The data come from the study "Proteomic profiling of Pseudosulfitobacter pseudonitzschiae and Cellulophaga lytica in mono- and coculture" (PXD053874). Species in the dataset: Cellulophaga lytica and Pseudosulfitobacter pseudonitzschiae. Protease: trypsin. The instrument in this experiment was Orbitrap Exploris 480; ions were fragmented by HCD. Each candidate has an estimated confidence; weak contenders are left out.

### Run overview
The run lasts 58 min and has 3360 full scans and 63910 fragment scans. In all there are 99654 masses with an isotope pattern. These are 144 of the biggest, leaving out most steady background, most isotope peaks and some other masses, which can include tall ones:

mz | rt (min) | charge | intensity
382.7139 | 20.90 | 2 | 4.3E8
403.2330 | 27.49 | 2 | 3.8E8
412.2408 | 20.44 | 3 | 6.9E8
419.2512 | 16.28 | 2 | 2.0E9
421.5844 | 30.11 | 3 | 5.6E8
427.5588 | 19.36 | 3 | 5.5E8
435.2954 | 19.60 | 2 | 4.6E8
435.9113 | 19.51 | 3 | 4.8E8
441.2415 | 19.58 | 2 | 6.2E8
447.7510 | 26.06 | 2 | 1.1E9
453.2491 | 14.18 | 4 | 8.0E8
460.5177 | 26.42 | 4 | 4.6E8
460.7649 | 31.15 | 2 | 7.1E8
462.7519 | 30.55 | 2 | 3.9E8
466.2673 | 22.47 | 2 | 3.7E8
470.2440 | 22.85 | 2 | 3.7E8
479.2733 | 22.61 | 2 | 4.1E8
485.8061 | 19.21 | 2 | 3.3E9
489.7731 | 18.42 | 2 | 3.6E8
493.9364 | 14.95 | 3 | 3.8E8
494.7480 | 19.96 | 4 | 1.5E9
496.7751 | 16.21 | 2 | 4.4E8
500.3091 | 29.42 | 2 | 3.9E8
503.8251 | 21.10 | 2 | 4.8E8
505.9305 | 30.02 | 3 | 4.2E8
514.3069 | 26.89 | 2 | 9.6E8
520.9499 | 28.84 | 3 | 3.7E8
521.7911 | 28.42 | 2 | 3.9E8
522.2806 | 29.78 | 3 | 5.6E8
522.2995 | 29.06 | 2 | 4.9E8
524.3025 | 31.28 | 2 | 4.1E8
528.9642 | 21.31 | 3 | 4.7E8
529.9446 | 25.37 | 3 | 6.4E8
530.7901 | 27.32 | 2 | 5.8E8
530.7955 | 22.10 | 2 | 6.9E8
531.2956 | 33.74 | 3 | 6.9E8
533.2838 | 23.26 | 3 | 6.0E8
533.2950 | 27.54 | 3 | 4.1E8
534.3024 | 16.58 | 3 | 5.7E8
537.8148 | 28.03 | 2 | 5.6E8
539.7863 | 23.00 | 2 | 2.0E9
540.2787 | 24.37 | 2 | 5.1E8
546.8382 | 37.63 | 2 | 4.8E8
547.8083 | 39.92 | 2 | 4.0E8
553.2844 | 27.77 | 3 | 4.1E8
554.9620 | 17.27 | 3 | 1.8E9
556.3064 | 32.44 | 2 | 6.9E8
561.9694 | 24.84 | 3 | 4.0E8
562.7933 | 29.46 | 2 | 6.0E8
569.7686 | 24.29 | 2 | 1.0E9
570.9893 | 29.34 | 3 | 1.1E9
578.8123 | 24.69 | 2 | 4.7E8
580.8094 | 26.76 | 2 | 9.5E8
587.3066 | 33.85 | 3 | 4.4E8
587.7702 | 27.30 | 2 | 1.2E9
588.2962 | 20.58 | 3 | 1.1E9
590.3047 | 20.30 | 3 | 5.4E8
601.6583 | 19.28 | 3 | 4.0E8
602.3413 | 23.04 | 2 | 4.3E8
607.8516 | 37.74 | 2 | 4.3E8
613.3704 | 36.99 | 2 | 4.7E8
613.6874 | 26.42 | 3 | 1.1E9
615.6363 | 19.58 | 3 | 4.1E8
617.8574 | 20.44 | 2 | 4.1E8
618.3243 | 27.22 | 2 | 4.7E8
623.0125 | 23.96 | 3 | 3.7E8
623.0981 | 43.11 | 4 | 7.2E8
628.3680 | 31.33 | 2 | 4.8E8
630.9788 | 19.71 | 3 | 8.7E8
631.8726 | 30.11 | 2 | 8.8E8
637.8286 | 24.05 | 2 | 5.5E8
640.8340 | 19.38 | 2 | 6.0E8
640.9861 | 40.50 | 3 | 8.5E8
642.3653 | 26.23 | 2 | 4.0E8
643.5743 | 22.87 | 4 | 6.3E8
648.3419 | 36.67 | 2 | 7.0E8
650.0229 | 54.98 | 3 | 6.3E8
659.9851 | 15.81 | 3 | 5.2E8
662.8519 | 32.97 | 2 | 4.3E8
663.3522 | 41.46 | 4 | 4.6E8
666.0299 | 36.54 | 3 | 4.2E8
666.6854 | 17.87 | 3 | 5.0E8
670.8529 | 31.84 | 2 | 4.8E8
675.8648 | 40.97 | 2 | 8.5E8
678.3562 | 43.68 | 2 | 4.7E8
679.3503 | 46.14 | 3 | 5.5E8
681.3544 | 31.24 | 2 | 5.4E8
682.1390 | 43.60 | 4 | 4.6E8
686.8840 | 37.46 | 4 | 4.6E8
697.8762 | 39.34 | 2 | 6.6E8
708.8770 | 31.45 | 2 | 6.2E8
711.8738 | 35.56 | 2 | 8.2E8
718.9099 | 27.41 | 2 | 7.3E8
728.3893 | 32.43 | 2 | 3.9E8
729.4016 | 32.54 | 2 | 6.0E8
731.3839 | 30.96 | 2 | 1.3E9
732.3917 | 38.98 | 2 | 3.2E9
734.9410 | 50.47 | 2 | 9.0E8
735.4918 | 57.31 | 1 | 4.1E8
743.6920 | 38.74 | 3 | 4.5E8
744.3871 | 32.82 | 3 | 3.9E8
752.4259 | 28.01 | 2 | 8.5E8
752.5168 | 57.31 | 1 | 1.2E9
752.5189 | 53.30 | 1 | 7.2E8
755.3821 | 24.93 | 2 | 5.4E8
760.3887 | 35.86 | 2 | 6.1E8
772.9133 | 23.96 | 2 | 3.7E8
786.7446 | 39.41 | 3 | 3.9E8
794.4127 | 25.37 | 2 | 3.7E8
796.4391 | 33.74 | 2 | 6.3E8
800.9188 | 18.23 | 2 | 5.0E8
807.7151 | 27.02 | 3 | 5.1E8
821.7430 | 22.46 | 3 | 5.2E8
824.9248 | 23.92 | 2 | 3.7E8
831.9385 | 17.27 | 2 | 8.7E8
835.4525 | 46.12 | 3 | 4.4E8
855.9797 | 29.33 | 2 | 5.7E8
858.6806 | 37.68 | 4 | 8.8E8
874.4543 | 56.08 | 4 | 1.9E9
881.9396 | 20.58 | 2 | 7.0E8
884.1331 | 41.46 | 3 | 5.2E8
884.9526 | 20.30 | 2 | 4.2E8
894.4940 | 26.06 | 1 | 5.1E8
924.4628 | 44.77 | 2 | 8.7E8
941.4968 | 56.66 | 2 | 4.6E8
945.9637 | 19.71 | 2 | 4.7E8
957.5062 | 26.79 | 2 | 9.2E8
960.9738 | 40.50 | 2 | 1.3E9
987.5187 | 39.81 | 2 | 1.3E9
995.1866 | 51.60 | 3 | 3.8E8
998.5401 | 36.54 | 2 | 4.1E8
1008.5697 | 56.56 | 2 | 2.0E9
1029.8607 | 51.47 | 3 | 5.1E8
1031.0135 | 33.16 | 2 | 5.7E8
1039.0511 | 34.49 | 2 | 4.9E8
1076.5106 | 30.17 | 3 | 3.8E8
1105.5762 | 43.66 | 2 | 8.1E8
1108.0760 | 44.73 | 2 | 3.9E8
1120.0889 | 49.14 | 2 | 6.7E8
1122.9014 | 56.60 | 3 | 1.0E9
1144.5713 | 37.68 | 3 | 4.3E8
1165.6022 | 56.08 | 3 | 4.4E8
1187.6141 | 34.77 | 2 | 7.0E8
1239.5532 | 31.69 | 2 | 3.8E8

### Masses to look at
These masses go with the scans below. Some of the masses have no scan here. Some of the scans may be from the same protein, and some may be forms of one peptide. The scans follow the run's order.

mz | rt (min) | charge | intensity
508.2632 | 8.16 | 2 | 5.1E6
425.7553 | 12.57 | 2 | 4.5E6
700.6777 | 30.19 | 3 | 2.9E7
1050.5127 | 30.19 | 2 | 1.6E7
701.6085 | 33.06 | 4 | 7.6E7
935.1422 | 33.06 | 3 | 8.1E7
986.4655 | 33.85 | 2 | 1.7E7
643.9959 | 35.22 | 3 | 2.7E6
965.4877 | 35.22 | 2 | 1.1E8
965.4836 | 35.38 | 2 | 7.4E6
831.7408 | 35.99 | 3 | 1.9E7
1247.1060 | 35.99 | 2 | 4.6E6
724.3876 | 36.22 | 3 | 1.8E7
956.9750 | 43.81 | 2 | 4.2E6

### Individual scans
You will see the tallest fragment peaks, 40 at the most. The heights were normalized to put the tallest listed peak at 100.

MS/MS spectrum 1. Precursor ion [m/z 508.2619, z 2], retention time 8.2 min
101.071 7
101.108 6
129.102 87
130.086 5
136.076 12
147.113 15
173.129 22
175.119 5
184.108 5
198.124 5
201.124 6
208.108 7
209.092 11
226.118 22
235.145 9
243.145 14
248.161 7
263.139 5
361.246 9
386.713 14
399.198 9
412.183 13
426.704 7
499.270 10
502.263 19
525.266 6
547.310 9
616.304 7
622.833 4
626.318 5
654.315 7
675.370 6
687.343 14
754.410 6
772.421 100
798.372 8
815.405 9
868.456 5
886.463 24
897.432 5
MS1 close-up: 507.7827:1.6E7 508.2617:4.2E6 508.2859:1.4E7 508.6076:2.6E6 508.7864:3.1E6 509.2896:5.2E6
Suggested sequence: SLQANPSNGK, confident, 99%
Source protein: TPR domain protein (Celly_0800, F0RCF5)
Peak identities:
- 101.07: immonium Q
- 101.11: immonium K
- 129.10: y1-H2O
- 130.09: y1-NH3
- 147.11: y1
- 173.13: a2
- 201.12: b2
- 399.20: y8-H2O++
- 502.26: y5
- 616.30: y6
- 687.34: y7
- 798.37: y8-NH3
- 815.41: y8

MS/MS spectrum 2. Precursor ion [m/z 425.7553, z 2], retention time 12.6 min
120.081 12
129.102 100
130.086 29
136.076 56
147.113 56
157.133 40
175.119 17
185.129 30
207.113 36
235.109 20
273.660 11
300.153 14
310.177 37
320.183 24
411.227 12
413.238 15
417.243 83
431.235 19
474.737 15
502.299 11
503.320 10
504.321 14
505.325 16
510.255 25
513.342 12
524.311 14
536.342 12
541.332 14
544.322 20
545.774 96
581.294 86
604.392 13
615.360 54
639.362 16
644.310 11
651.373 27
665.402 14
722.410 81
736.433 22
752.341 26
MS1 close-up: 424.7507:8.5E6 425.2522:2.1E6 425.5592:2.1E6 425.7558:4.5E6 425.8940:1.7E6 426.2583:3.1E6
Suggested sequence: KADILYK, confident, 98%
Source protein: TPR domain protein (Celly_0800, F0RCF5)
Peak identities:
- 129.10: y1-H2O
- 130.09: y1-NH3
- 136.08: immonium Y
- 147.11: y1
- 300.15: internal-ADI
- 310.18: y2
- 411.23: b4-NH3
- 413.24: internal-ADIL
- 417.24: precursor-NH3++
- 513.34: a5
- 524.31: b5-NH3
- 536.34: y4
- 541.33: b5
- 651.37: y5
- 722.41: y6

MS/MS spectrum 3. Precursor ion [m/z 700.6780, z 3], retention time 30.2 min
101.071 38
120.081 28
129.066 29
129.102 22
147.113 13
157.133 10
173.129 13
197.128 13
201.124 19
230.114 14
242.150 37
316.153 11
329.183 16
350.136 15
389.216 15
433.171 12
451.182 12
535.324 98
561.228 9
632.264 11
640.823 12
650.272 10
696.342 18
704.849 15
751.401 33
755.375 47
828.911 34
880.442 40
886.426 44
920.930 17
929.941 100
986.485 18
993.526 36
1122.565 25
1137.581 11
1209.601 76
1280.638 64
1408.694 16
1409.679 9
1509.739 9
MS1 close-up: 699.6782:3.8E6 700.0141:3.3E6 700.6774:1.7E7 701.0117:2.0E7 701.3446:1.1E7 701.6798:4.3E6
Suggested sequence: GALSDFTQASELETDPYKK, confident, 99%
Source protein: TPR domain protein (Celly_0800, F0RCF5)
Peak identities:
- 101.07: a2
- 120.08: immonium F
- 129.07: b2
- 129.10: y1-H2O
- 147.11: y1
- 173.13: internal-LS-CO
- 201.12: internal-LS
- 230.11: internal-TQ
- 242.15: b3
- 316.15: internal-LSD
- 329.18: b4
- 350.14: internal-SDF
- 389.22: internal-PYK
- 451.18: internal-SDFT
- 535.32: y4
- 640.82: y11++
- 696.34: y12-NH3++
- 704.85: y12++
- 751.40: y6
- 755.38: y13++
- 828.91: y14++
- 880.44: y7
- 886.43: y15++
- 920.93: y16-H2O++
- 929.94: y16++
- 986.49: y17++
- 993.53: y8
- 1122.57: y9
- 1209.60: y10
- 1280.64: y11
- 1408.69: y12
- 1509.74: y13

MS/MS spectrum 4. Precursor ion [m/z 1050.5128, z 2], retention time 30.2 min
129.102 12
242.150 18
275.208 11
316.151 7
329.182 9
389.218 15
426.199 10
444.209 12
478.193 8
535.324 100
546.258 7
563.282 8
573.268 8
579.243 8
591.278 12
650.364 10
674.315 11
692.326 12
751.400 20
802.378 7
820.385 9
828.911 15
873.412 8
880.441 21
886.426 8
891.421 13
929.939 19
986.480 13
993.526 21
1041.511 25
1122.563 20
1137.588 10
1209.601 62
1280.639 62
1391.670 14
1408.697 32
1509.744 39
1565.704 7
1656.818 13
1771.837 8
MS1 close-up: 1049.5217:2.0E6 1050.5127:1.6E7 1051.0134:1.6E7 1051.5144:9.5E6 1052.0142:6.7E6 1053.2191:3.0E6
Same neutral mass as scan 3, at another charge and at about the same time. The peaks in common include that scan's y10, y11, y12, y13, y14++, y15++, y16++ and y17++.
Suggested sequence: GALSDFTQASELETDPYKK, confident, 99%
Source protein: TPR domain protein (Celly_0800, F0RCF5)
Peak identities:
- 129.10: y1-H2O
- 242.15: b3
- 275.21: y2
- 316.15: internal-LSD
- 329.18: b4
- 389.22: internal-PYK
- 426.20: b5-H2O
- 444.21: b5
- 535.32: y4
- 563.28: a6
- 573.27: b6-H2O
- 591.28: b6
- 674.32: b7-H2O
- 692.33: b7
- 751.40: y6
- 802.38: b8-H2O
- 820.39: b8
- 828.91: y14++
- 873.41: b9-H2O
- 880.44: y7
- 886.43: y15++
- 891.42: b9
- 929.94: y16++
- 986.48: y17++
- 993.53: y8
- 1041.51: precursor-H2O++
- 1122.56: y9
- 1209.60: y10
- 1280.64: y11
- 1391.67: y12-NH3
- 1408.70: y12
- 1509.74: y13
- 1565.70: b15
- 1656.82: y14
- 1771.84: y15

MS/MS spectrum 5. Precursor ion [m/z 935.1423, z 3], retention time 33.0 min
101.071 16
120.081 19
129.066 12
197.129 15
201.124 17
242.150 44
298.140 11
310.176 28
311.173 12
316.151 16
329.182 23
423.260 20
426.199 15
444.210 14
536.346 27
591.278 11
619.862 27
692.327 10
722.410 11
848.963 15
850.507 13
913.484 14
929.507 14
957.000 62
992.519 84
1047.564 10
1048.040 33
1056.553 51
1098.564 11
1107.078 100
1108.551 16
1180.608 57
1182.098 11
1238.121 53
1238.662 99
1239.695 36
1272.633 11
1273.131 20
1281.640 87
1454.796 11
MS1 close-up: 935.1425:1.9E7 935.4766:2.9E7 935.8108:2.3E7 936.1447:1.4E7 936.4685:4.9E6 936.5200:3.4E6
Compared with scan 3, this peptide measures about 703.39 Da heavier. The peaks in common include scan 3's b2, b3 and b4. Shifted by that mass, divided by the ion's charge: scan 3's y1 to 850.51 (y7 here), y6 to 1454.80 (y12 here), y11++ to 992.52 (y17++ here), y12++ to 1056.55 (y18++ here), y13++ to 1107.08 (y19++ here).
Suggested sequence: GALSDFTQASELETDPYKKADILYK, confident, 99%
Source protein: TPR domain protein (Celly_0800, F0RCF5)
Peak identities:
- 101.07: a2
- 120.08: immonium F
- 129.07: b2
- 201.12: internal-LS
- 242.15: b3
- 298.14: internal-LSD-H2O
- 310.18: y2
- 311.17: b4-H2O
- 316.15: internal-LSD
- 329.18: b4
- 423.26: y3
- 426.20: b5-H2O
- 444.21: b5
- 536.35: y4
- 591.28: b6
- 619.86: y10++
- 692.33: b7
- 722.41: y6
- 848.96: y14++
- 850.51: y7
- 913.48: y15++
- 957.00: y16++
- 992.52: y17++
- 1048.04: y18-NH3++
- 1056.55: y18++
- 1098.56: y19-NH3++
- 1107.08: y19++
- 1180.61: y20++
- 1238.12: y21++
- 1272.63: y22-H2O++
- 1273.13: y22-NH3++
- 1281.64: y22++
- 1454.80: y12

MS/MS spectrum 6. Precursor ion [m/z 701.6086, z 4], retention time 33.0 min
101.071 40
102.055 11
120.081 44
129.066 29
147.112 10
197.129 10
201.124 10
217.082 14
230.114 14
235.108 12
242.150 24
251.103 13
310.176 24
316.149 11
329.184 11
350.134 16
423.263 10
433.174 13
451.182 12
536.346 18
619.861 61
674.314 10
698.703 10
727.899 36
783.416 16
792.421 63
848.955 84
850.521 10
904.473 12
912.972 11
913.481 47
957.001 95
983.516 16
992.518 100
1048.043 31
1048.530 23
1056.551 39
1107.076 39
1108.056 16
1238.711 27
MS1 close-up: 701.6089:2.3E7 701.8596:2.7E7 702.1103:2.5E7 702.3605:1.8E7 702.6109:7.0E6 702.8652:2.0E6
Same neutral mass as scan 5, in a different charge state and at about the same time. The peaks in common include that scan's y4, y10++, y14++, y15++, y16++, y17++, y18++ and y19++.
Suggested sequence: GALSDFTQASELETDPYKKADILYK, confident, 99%
Source protein: TPR domain protein (Celly_0800, F0RCF5)
Peak identities:
- 101.07: a2
- 102.06: immonium E
- 120.08: immonium F
- 129.07: b2
- 147.11: y1
- 201.12: internal-LS
- 217.08: internal-SE
- 230.11: internal-TQ
- 242.15: b3
- 310.18: y2
- 316.15: internal-LSD
- 329.18: b4
- 350.13: internal-SDF
- 423.26: y3
- 451.18: internal-SDFT
- 536.35: y4
- 619.86: y10++
- 674.31: b7-H2O
- 727.90: y12++
- 783.42: y13-H2O++
- 792.42: y13++
- 848.96: y14++
- 904.47: y15-H2O++
- 913.48: y15++
- 957.00: y16++
- 983.52: y17-H2O++
- 992.52: y17++
- 1048.04: y18-NH3++
- 1056.55: y18++
- 1107.08: y19++
- 1238.71: y10

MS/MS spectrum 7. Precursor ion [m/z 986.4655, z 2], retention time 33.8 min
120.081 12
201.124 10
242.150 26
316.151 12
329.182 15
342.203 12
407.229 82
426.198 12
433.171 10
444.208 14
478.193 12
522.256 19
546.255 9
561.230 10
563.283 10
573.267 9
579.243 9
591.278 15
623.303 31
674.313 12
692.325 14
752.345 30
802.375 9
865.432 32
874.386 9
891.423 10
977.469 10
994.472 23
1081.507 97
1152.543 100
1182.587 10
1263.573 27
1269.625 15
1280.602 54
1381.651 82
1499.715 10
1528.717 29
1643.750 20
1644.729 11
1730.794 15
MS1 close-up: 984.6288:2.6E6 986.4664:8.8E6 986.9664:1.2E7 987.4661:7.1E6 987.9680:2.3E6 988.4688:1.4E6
Against scan 4, this peptide measures about 128.09 Da lighter. Shared peaks include scan 4's b3, b4, b5, b6, b7 and b9. Moved by the same mass: scan 4's y4 to 407.23 (y3 here), y6 to 623.30 (y5 here), y7 to 752.35 (y6 here), y8 to 865.43 (y7 here), y9 to 994.47 (y8 here).
Suggested sequence: GALSDFTQASELETDPYK, confident, 99%
Source protein: TPR domain protein (Celly_0800, F0RCF5)
Peak identities:
- 120.08: immonium F
- 201.12: internal-LS
- 242.15: b3
- 316.15: internal-LSD
- 329.18: b4
- 407.23: y3
- 426.20: b5-H2O
- 444.21: b5
- 522.26: y4
- 563.28: a6
- 573.27: b6-H2O
- 591.28: b6
- 623.30: y5
- 674.31: b7-H2O
- 692.33: b7
- 752.35: y6
- 802.38: b8-H2O
- 865.43: y7
- 891.42: b9
- 994.47: y8
- 1081.51: y9
- 1152.54: y10
- 1263.57: y11-NH3
- 1280.60: y11
- 1381.65: y12
- 1528.72: y13
- 1643.75: y14
- 1644.73: b16-H2O

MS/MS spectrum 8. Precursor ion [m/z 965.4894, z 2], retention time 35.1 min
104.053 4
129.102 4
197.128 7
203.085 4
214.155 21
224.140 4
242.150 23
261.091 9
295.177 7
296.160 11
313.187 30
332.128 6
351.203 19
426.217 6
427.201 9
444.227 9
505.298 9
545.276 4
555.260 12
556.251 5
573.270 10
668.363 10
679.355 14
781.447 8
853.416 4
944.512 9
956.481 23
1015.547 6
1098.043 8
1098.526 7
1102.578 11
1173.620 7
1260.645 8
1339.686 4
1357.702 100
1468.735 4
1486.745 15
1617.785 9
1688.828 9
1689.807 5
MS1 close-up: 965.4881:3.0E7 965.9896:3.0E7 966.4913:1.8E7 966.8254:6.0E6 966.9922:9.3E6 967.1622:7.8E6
Suggested sequence: QLAMEPSASAYLYSASLK, confident, 99%
Source protein: TPR domain protein (Celly_0800, F0RCF5)
Peak identities:
- 104.05: immonium M
- 129.10: y1-H2O
- 203.09: internal-AM
- 214.16: a2
- 224.14: b2-H2O
- 242.15: b2
- 261.09: internal-ME
- 295.18: b3-H2O
- 296.16: b3-NH3
- 313.19: b3
- 332.13: internal-AME
- 426.22: b4-H2O
- 427.20: b4-NH3
- 444.23: b4
- 505.30: y5
- 545.28: a5
- 555.26: b5-H2O
- 573.27: b5
- 668.36: y6
- 679.36: y13++
- 781.45: y7
- 944.51: y8
- 956.48: precursor-H2O++
- 1015.55: y9
- 1102.58: y10
- 1173.62: y11
- 1260.65: y12
- 1339.69: y13-H2O
- 1357.70: y13
- 1468.74: y14-H2O
- 1486.75: y14
- 1617.79: y15
- 1688.83: y16

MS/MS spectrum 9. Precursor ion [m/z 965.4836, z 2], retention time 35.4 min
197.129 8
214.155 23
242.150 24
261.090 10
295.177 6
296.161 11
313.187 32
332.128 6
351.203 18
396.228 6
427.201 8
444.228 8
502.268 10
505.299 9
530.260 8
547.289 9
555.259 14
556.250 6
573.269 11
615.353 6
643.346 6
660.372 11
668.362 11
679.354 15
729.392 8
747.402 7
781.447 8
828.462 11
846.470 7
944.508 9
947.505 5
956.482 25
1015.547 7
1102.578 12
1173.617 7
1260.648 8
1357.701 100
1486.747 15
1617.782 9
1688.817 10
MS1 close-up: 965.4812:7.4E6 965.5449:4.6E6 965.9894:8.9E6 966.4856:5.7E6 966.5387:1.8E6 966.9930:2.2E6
The same precursor as scan 8 and at about the same time. The peaks in common include that scan's y10, y11, y12, y13, y13++, y14, y15 and y16.
Suggested sequence: QLAMEPSASAYLYSASLK, confident, 99%
Source protein: TPR domain protein (Celly_0800, F0RCF5)
Peak identities:
- 214.16: a2
- 242.15: b2
- 261.09: internal-ME
- 295.18: b3-H2O
- 296.16: b3-NH3
- 313.19: b3
- 332.13: internal-AME
- 427.20: b4-NH3
- 444.23: b4
- 505.30: y5
- 555.26: b5-H2O
- 573.27: b5
- 668.36: y6
- 679.35: y13++
- 781.45: y7
- 944.51: y8
- 956.48: precursor-H2O++
- 1015.55: y9
- 1102.58: y10
- 1173.62: y11
- 1260.65: y12
- 1357.70: y13
- 1486.75: y14
- 1617.78: y15
- 1688.82: y16

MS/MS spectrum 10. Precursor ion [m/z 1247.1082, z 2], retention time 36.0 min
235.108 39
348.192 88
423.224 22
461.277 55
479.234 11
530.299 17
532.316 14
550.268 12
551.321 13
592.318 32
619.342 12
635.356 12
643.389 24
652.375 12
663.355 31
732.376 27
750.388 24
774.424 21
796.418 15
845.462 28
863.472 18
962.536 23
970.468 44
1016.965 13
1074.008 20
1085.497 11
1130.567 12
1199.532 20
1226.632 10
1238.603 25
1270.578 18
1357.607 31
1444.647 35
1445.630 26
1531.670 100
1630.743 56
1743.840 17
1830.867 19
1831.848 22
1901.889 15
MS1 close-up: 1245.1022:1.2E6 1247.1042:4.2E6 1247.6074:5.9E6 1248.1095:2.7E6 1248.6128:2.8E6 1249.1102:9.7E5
Suggested sequence: AYLLMASLVSSSANDC[+71.0371]GSTKFEK, probable, 90%
Source protein: TPR domain protein (Celly_0800, F0RCF5)
Peak identities:
- 235.11: b2
- 348.19: b3
- 423.22: y3
- 461.28: b4
- 551.32: y4
- 592.32: b5
- 635.36: a6
- 652.38: y5
- 663.36: b6
- 732.38: b7-H2O
- 750.39: b7
- 796.42: y7
- 845.46: b8-H2O
- 863.47: b8
- 962.54: b9
- 970.47: y8
- 1016.97: y19++
- 1085.50: y9
- 1199.53: y10
- 1238.60: precursor-NH3++
- 1270.58: y11
- 1357.61: y12
- 1444.65: y13
- 1531.67: y14
- 1630.74: y15
- 1743.84: y16
- 1830.87: y17
- 1901.89: y18

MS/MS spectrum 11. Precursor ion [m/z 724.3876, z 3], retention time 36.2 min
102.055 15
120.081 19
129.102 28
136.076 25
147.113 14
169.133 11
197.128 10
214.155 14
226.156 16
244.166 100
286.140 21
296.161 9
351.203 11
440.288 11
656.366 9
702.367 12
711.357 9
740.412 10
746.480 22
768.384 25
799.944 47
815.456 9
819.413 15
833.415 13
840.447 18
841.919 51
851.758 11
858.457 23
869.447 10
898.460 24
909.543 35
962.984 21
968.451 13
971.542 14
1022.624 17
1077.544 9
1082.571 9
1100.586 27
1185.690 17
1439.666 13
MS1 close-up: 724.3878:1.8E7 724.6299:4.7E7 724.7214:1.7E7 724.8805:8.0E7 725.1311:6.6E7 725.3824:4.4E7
Compared with scan 8, the neutral mass is about 241.18 Da heavier. Shifted by that mass, divided by the ion's charge: scan 8's y5 to 746.48 (y7 here), y6 to 909.54 (y8 here), y7 to 1022.62 (y9 here), y8 to 1185.69 (y10 here), y13++ to 799.94 (y15++ here).
Suggested sequence: QLAMEPSASAYLYSASLKLK, probable, 90%
Source protein: TPR domain protein (Celly_0800, F0RCF5)
Peak identities:
- 102.06: immonium E
- 129.10: y1-H2O
- 136.08: immonium Y
- 147.11: y1
- 214.16: a2
- 296.16: b3-NH3
- 746.48: y7
- 799.94: y15++
- 909.54: y8
- 968.45: b10-H2O
- 1022.62: y9
- 1185.69: y10
Likely interfering peptide: GDIIKETTLEIFNTKDHAEWNPVPK/4 at m/z 724.63, with y2 244.17, b3 286.14, y4 440.29, b6 656.37, y6 740.41, b8 858.46, y7 869.45, b9 971.54, y9 1077.54, b10 1100.59

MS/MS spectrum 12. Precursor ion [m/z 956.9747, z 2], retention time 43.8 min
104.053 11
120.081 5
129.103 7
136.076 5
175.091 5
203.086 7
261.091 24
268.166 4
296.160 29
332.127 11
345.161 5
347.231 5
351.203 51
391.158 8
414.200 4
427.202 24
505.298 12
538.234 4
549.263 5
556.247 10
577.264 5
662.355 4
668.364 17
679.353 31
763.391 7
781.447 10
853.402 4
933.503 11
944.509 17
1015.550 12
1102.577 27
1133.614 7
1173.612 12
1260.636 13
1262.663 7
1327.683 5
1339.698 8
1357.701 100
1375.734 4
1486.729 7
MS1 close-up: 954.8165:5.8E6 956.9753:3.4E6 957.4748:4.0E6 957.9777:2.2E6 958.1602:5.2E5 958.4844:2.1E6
Compared with scan 9, the neutral mass is about 17.02 Da lighter. The peaks in common include scan 9's y8, y9, y10, y11, y12, y13, y13++ and y14. Shifted by that mass: that scan's b4 to 427.20, b5 to 556.25.
Suggested sequence: (pyro)-QLAMEPSASAYLYSASLK, confident, 99%
Source protein: TPR domain protein (Celly_0800, F0RCF5)
Peak identities:
- 104.05: immonium M
- 129.10: y1-H2O
- 136.08: immonium Y
- 175.09: internal-AM-CO
- 203.09: internal-AM
- 261.09: internal-ME
- 268.17: a3
- 296.16: b3
- 332.13: internal-AME
- 347.23: y3
- 414.20: internal-PSASA
- 427.20: b4
- 505.30: y5
- 538.23: b5-H2O
- 556.25: b5
- 577.26: internal-PSASAY
- 668.36: y6
- 679.35: y13++
- 781.45: y7
- 944.51: y8
- 1015.55: y9
- 1102.58: y10
- 1173.61: y11
- 1260.64: y12
- 1339.70: y13-H2O
- 1357.70: y13
- 1486.73: y14

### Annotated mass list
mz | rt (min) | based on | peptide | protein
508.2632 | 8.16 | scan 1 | SLQANPSNGK | TPR domain protein (F0RCF5)
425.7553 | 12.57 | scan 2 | KADILYK | TPR domain protein (F0RCF5)
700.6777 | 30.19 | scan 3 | GALSDFTQASELETDPYKK | TPR domain protein (F0RCF5)
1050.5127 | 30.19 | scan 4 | GALSDFTQASELETDPYKK | TPR domain protein (F0RCF5)
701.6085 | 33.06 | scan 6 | GALSDFTQASELETDPYKKADILYK | TPR domain protein (F0RCF5)
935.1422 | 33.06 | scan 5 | GALSDFTQASELETDPYKKADILYK | TPR domain protein (F0RCF5)
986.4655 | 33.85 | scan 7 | GALSDFTQASELETDPYK | TPR domain protein (F0RCF5)
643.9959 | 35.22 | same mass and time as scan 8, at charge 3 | QLAMEPSASAYLYSASLK | TPR domain protein (F0RCF5)
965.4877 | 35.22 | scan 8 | QLAMEPSASAYLYSASLK | TPR domain protein (F0RCF5)
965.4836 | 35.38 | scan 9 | QLAMEPSASAYLYSASLK | TPR domain protein (F0RCF5)
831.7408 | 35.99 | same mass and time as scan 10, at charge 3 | AYLLMASLVSSSANDC[+71.0371]GSTKFEK | TPR domain protein (F0RCF5)
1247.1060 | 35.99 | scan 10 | AYLLMASLVSSSANDC[+71.0371]GSTKFEK | TPR domain protein (F0RCF5)
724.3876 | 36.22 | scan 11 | QLAMEPSASAYLYSASLKLK | TPR domain protein (F0RCF5)
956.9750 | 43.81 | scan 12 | (pyro)-QLAMEPSASAYLYSASLK | TPR domain protein (F0RCF5)

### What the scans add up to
- Scans 1, 2, 3, 4, 5, 6, 7, 8, 9, 10, 11 and 12: 8 peptides of TPR domain protein (Celly_0800, F0RCF5). These scans cover residues 294-313, 319-343 and 363-395 of its 462 residues.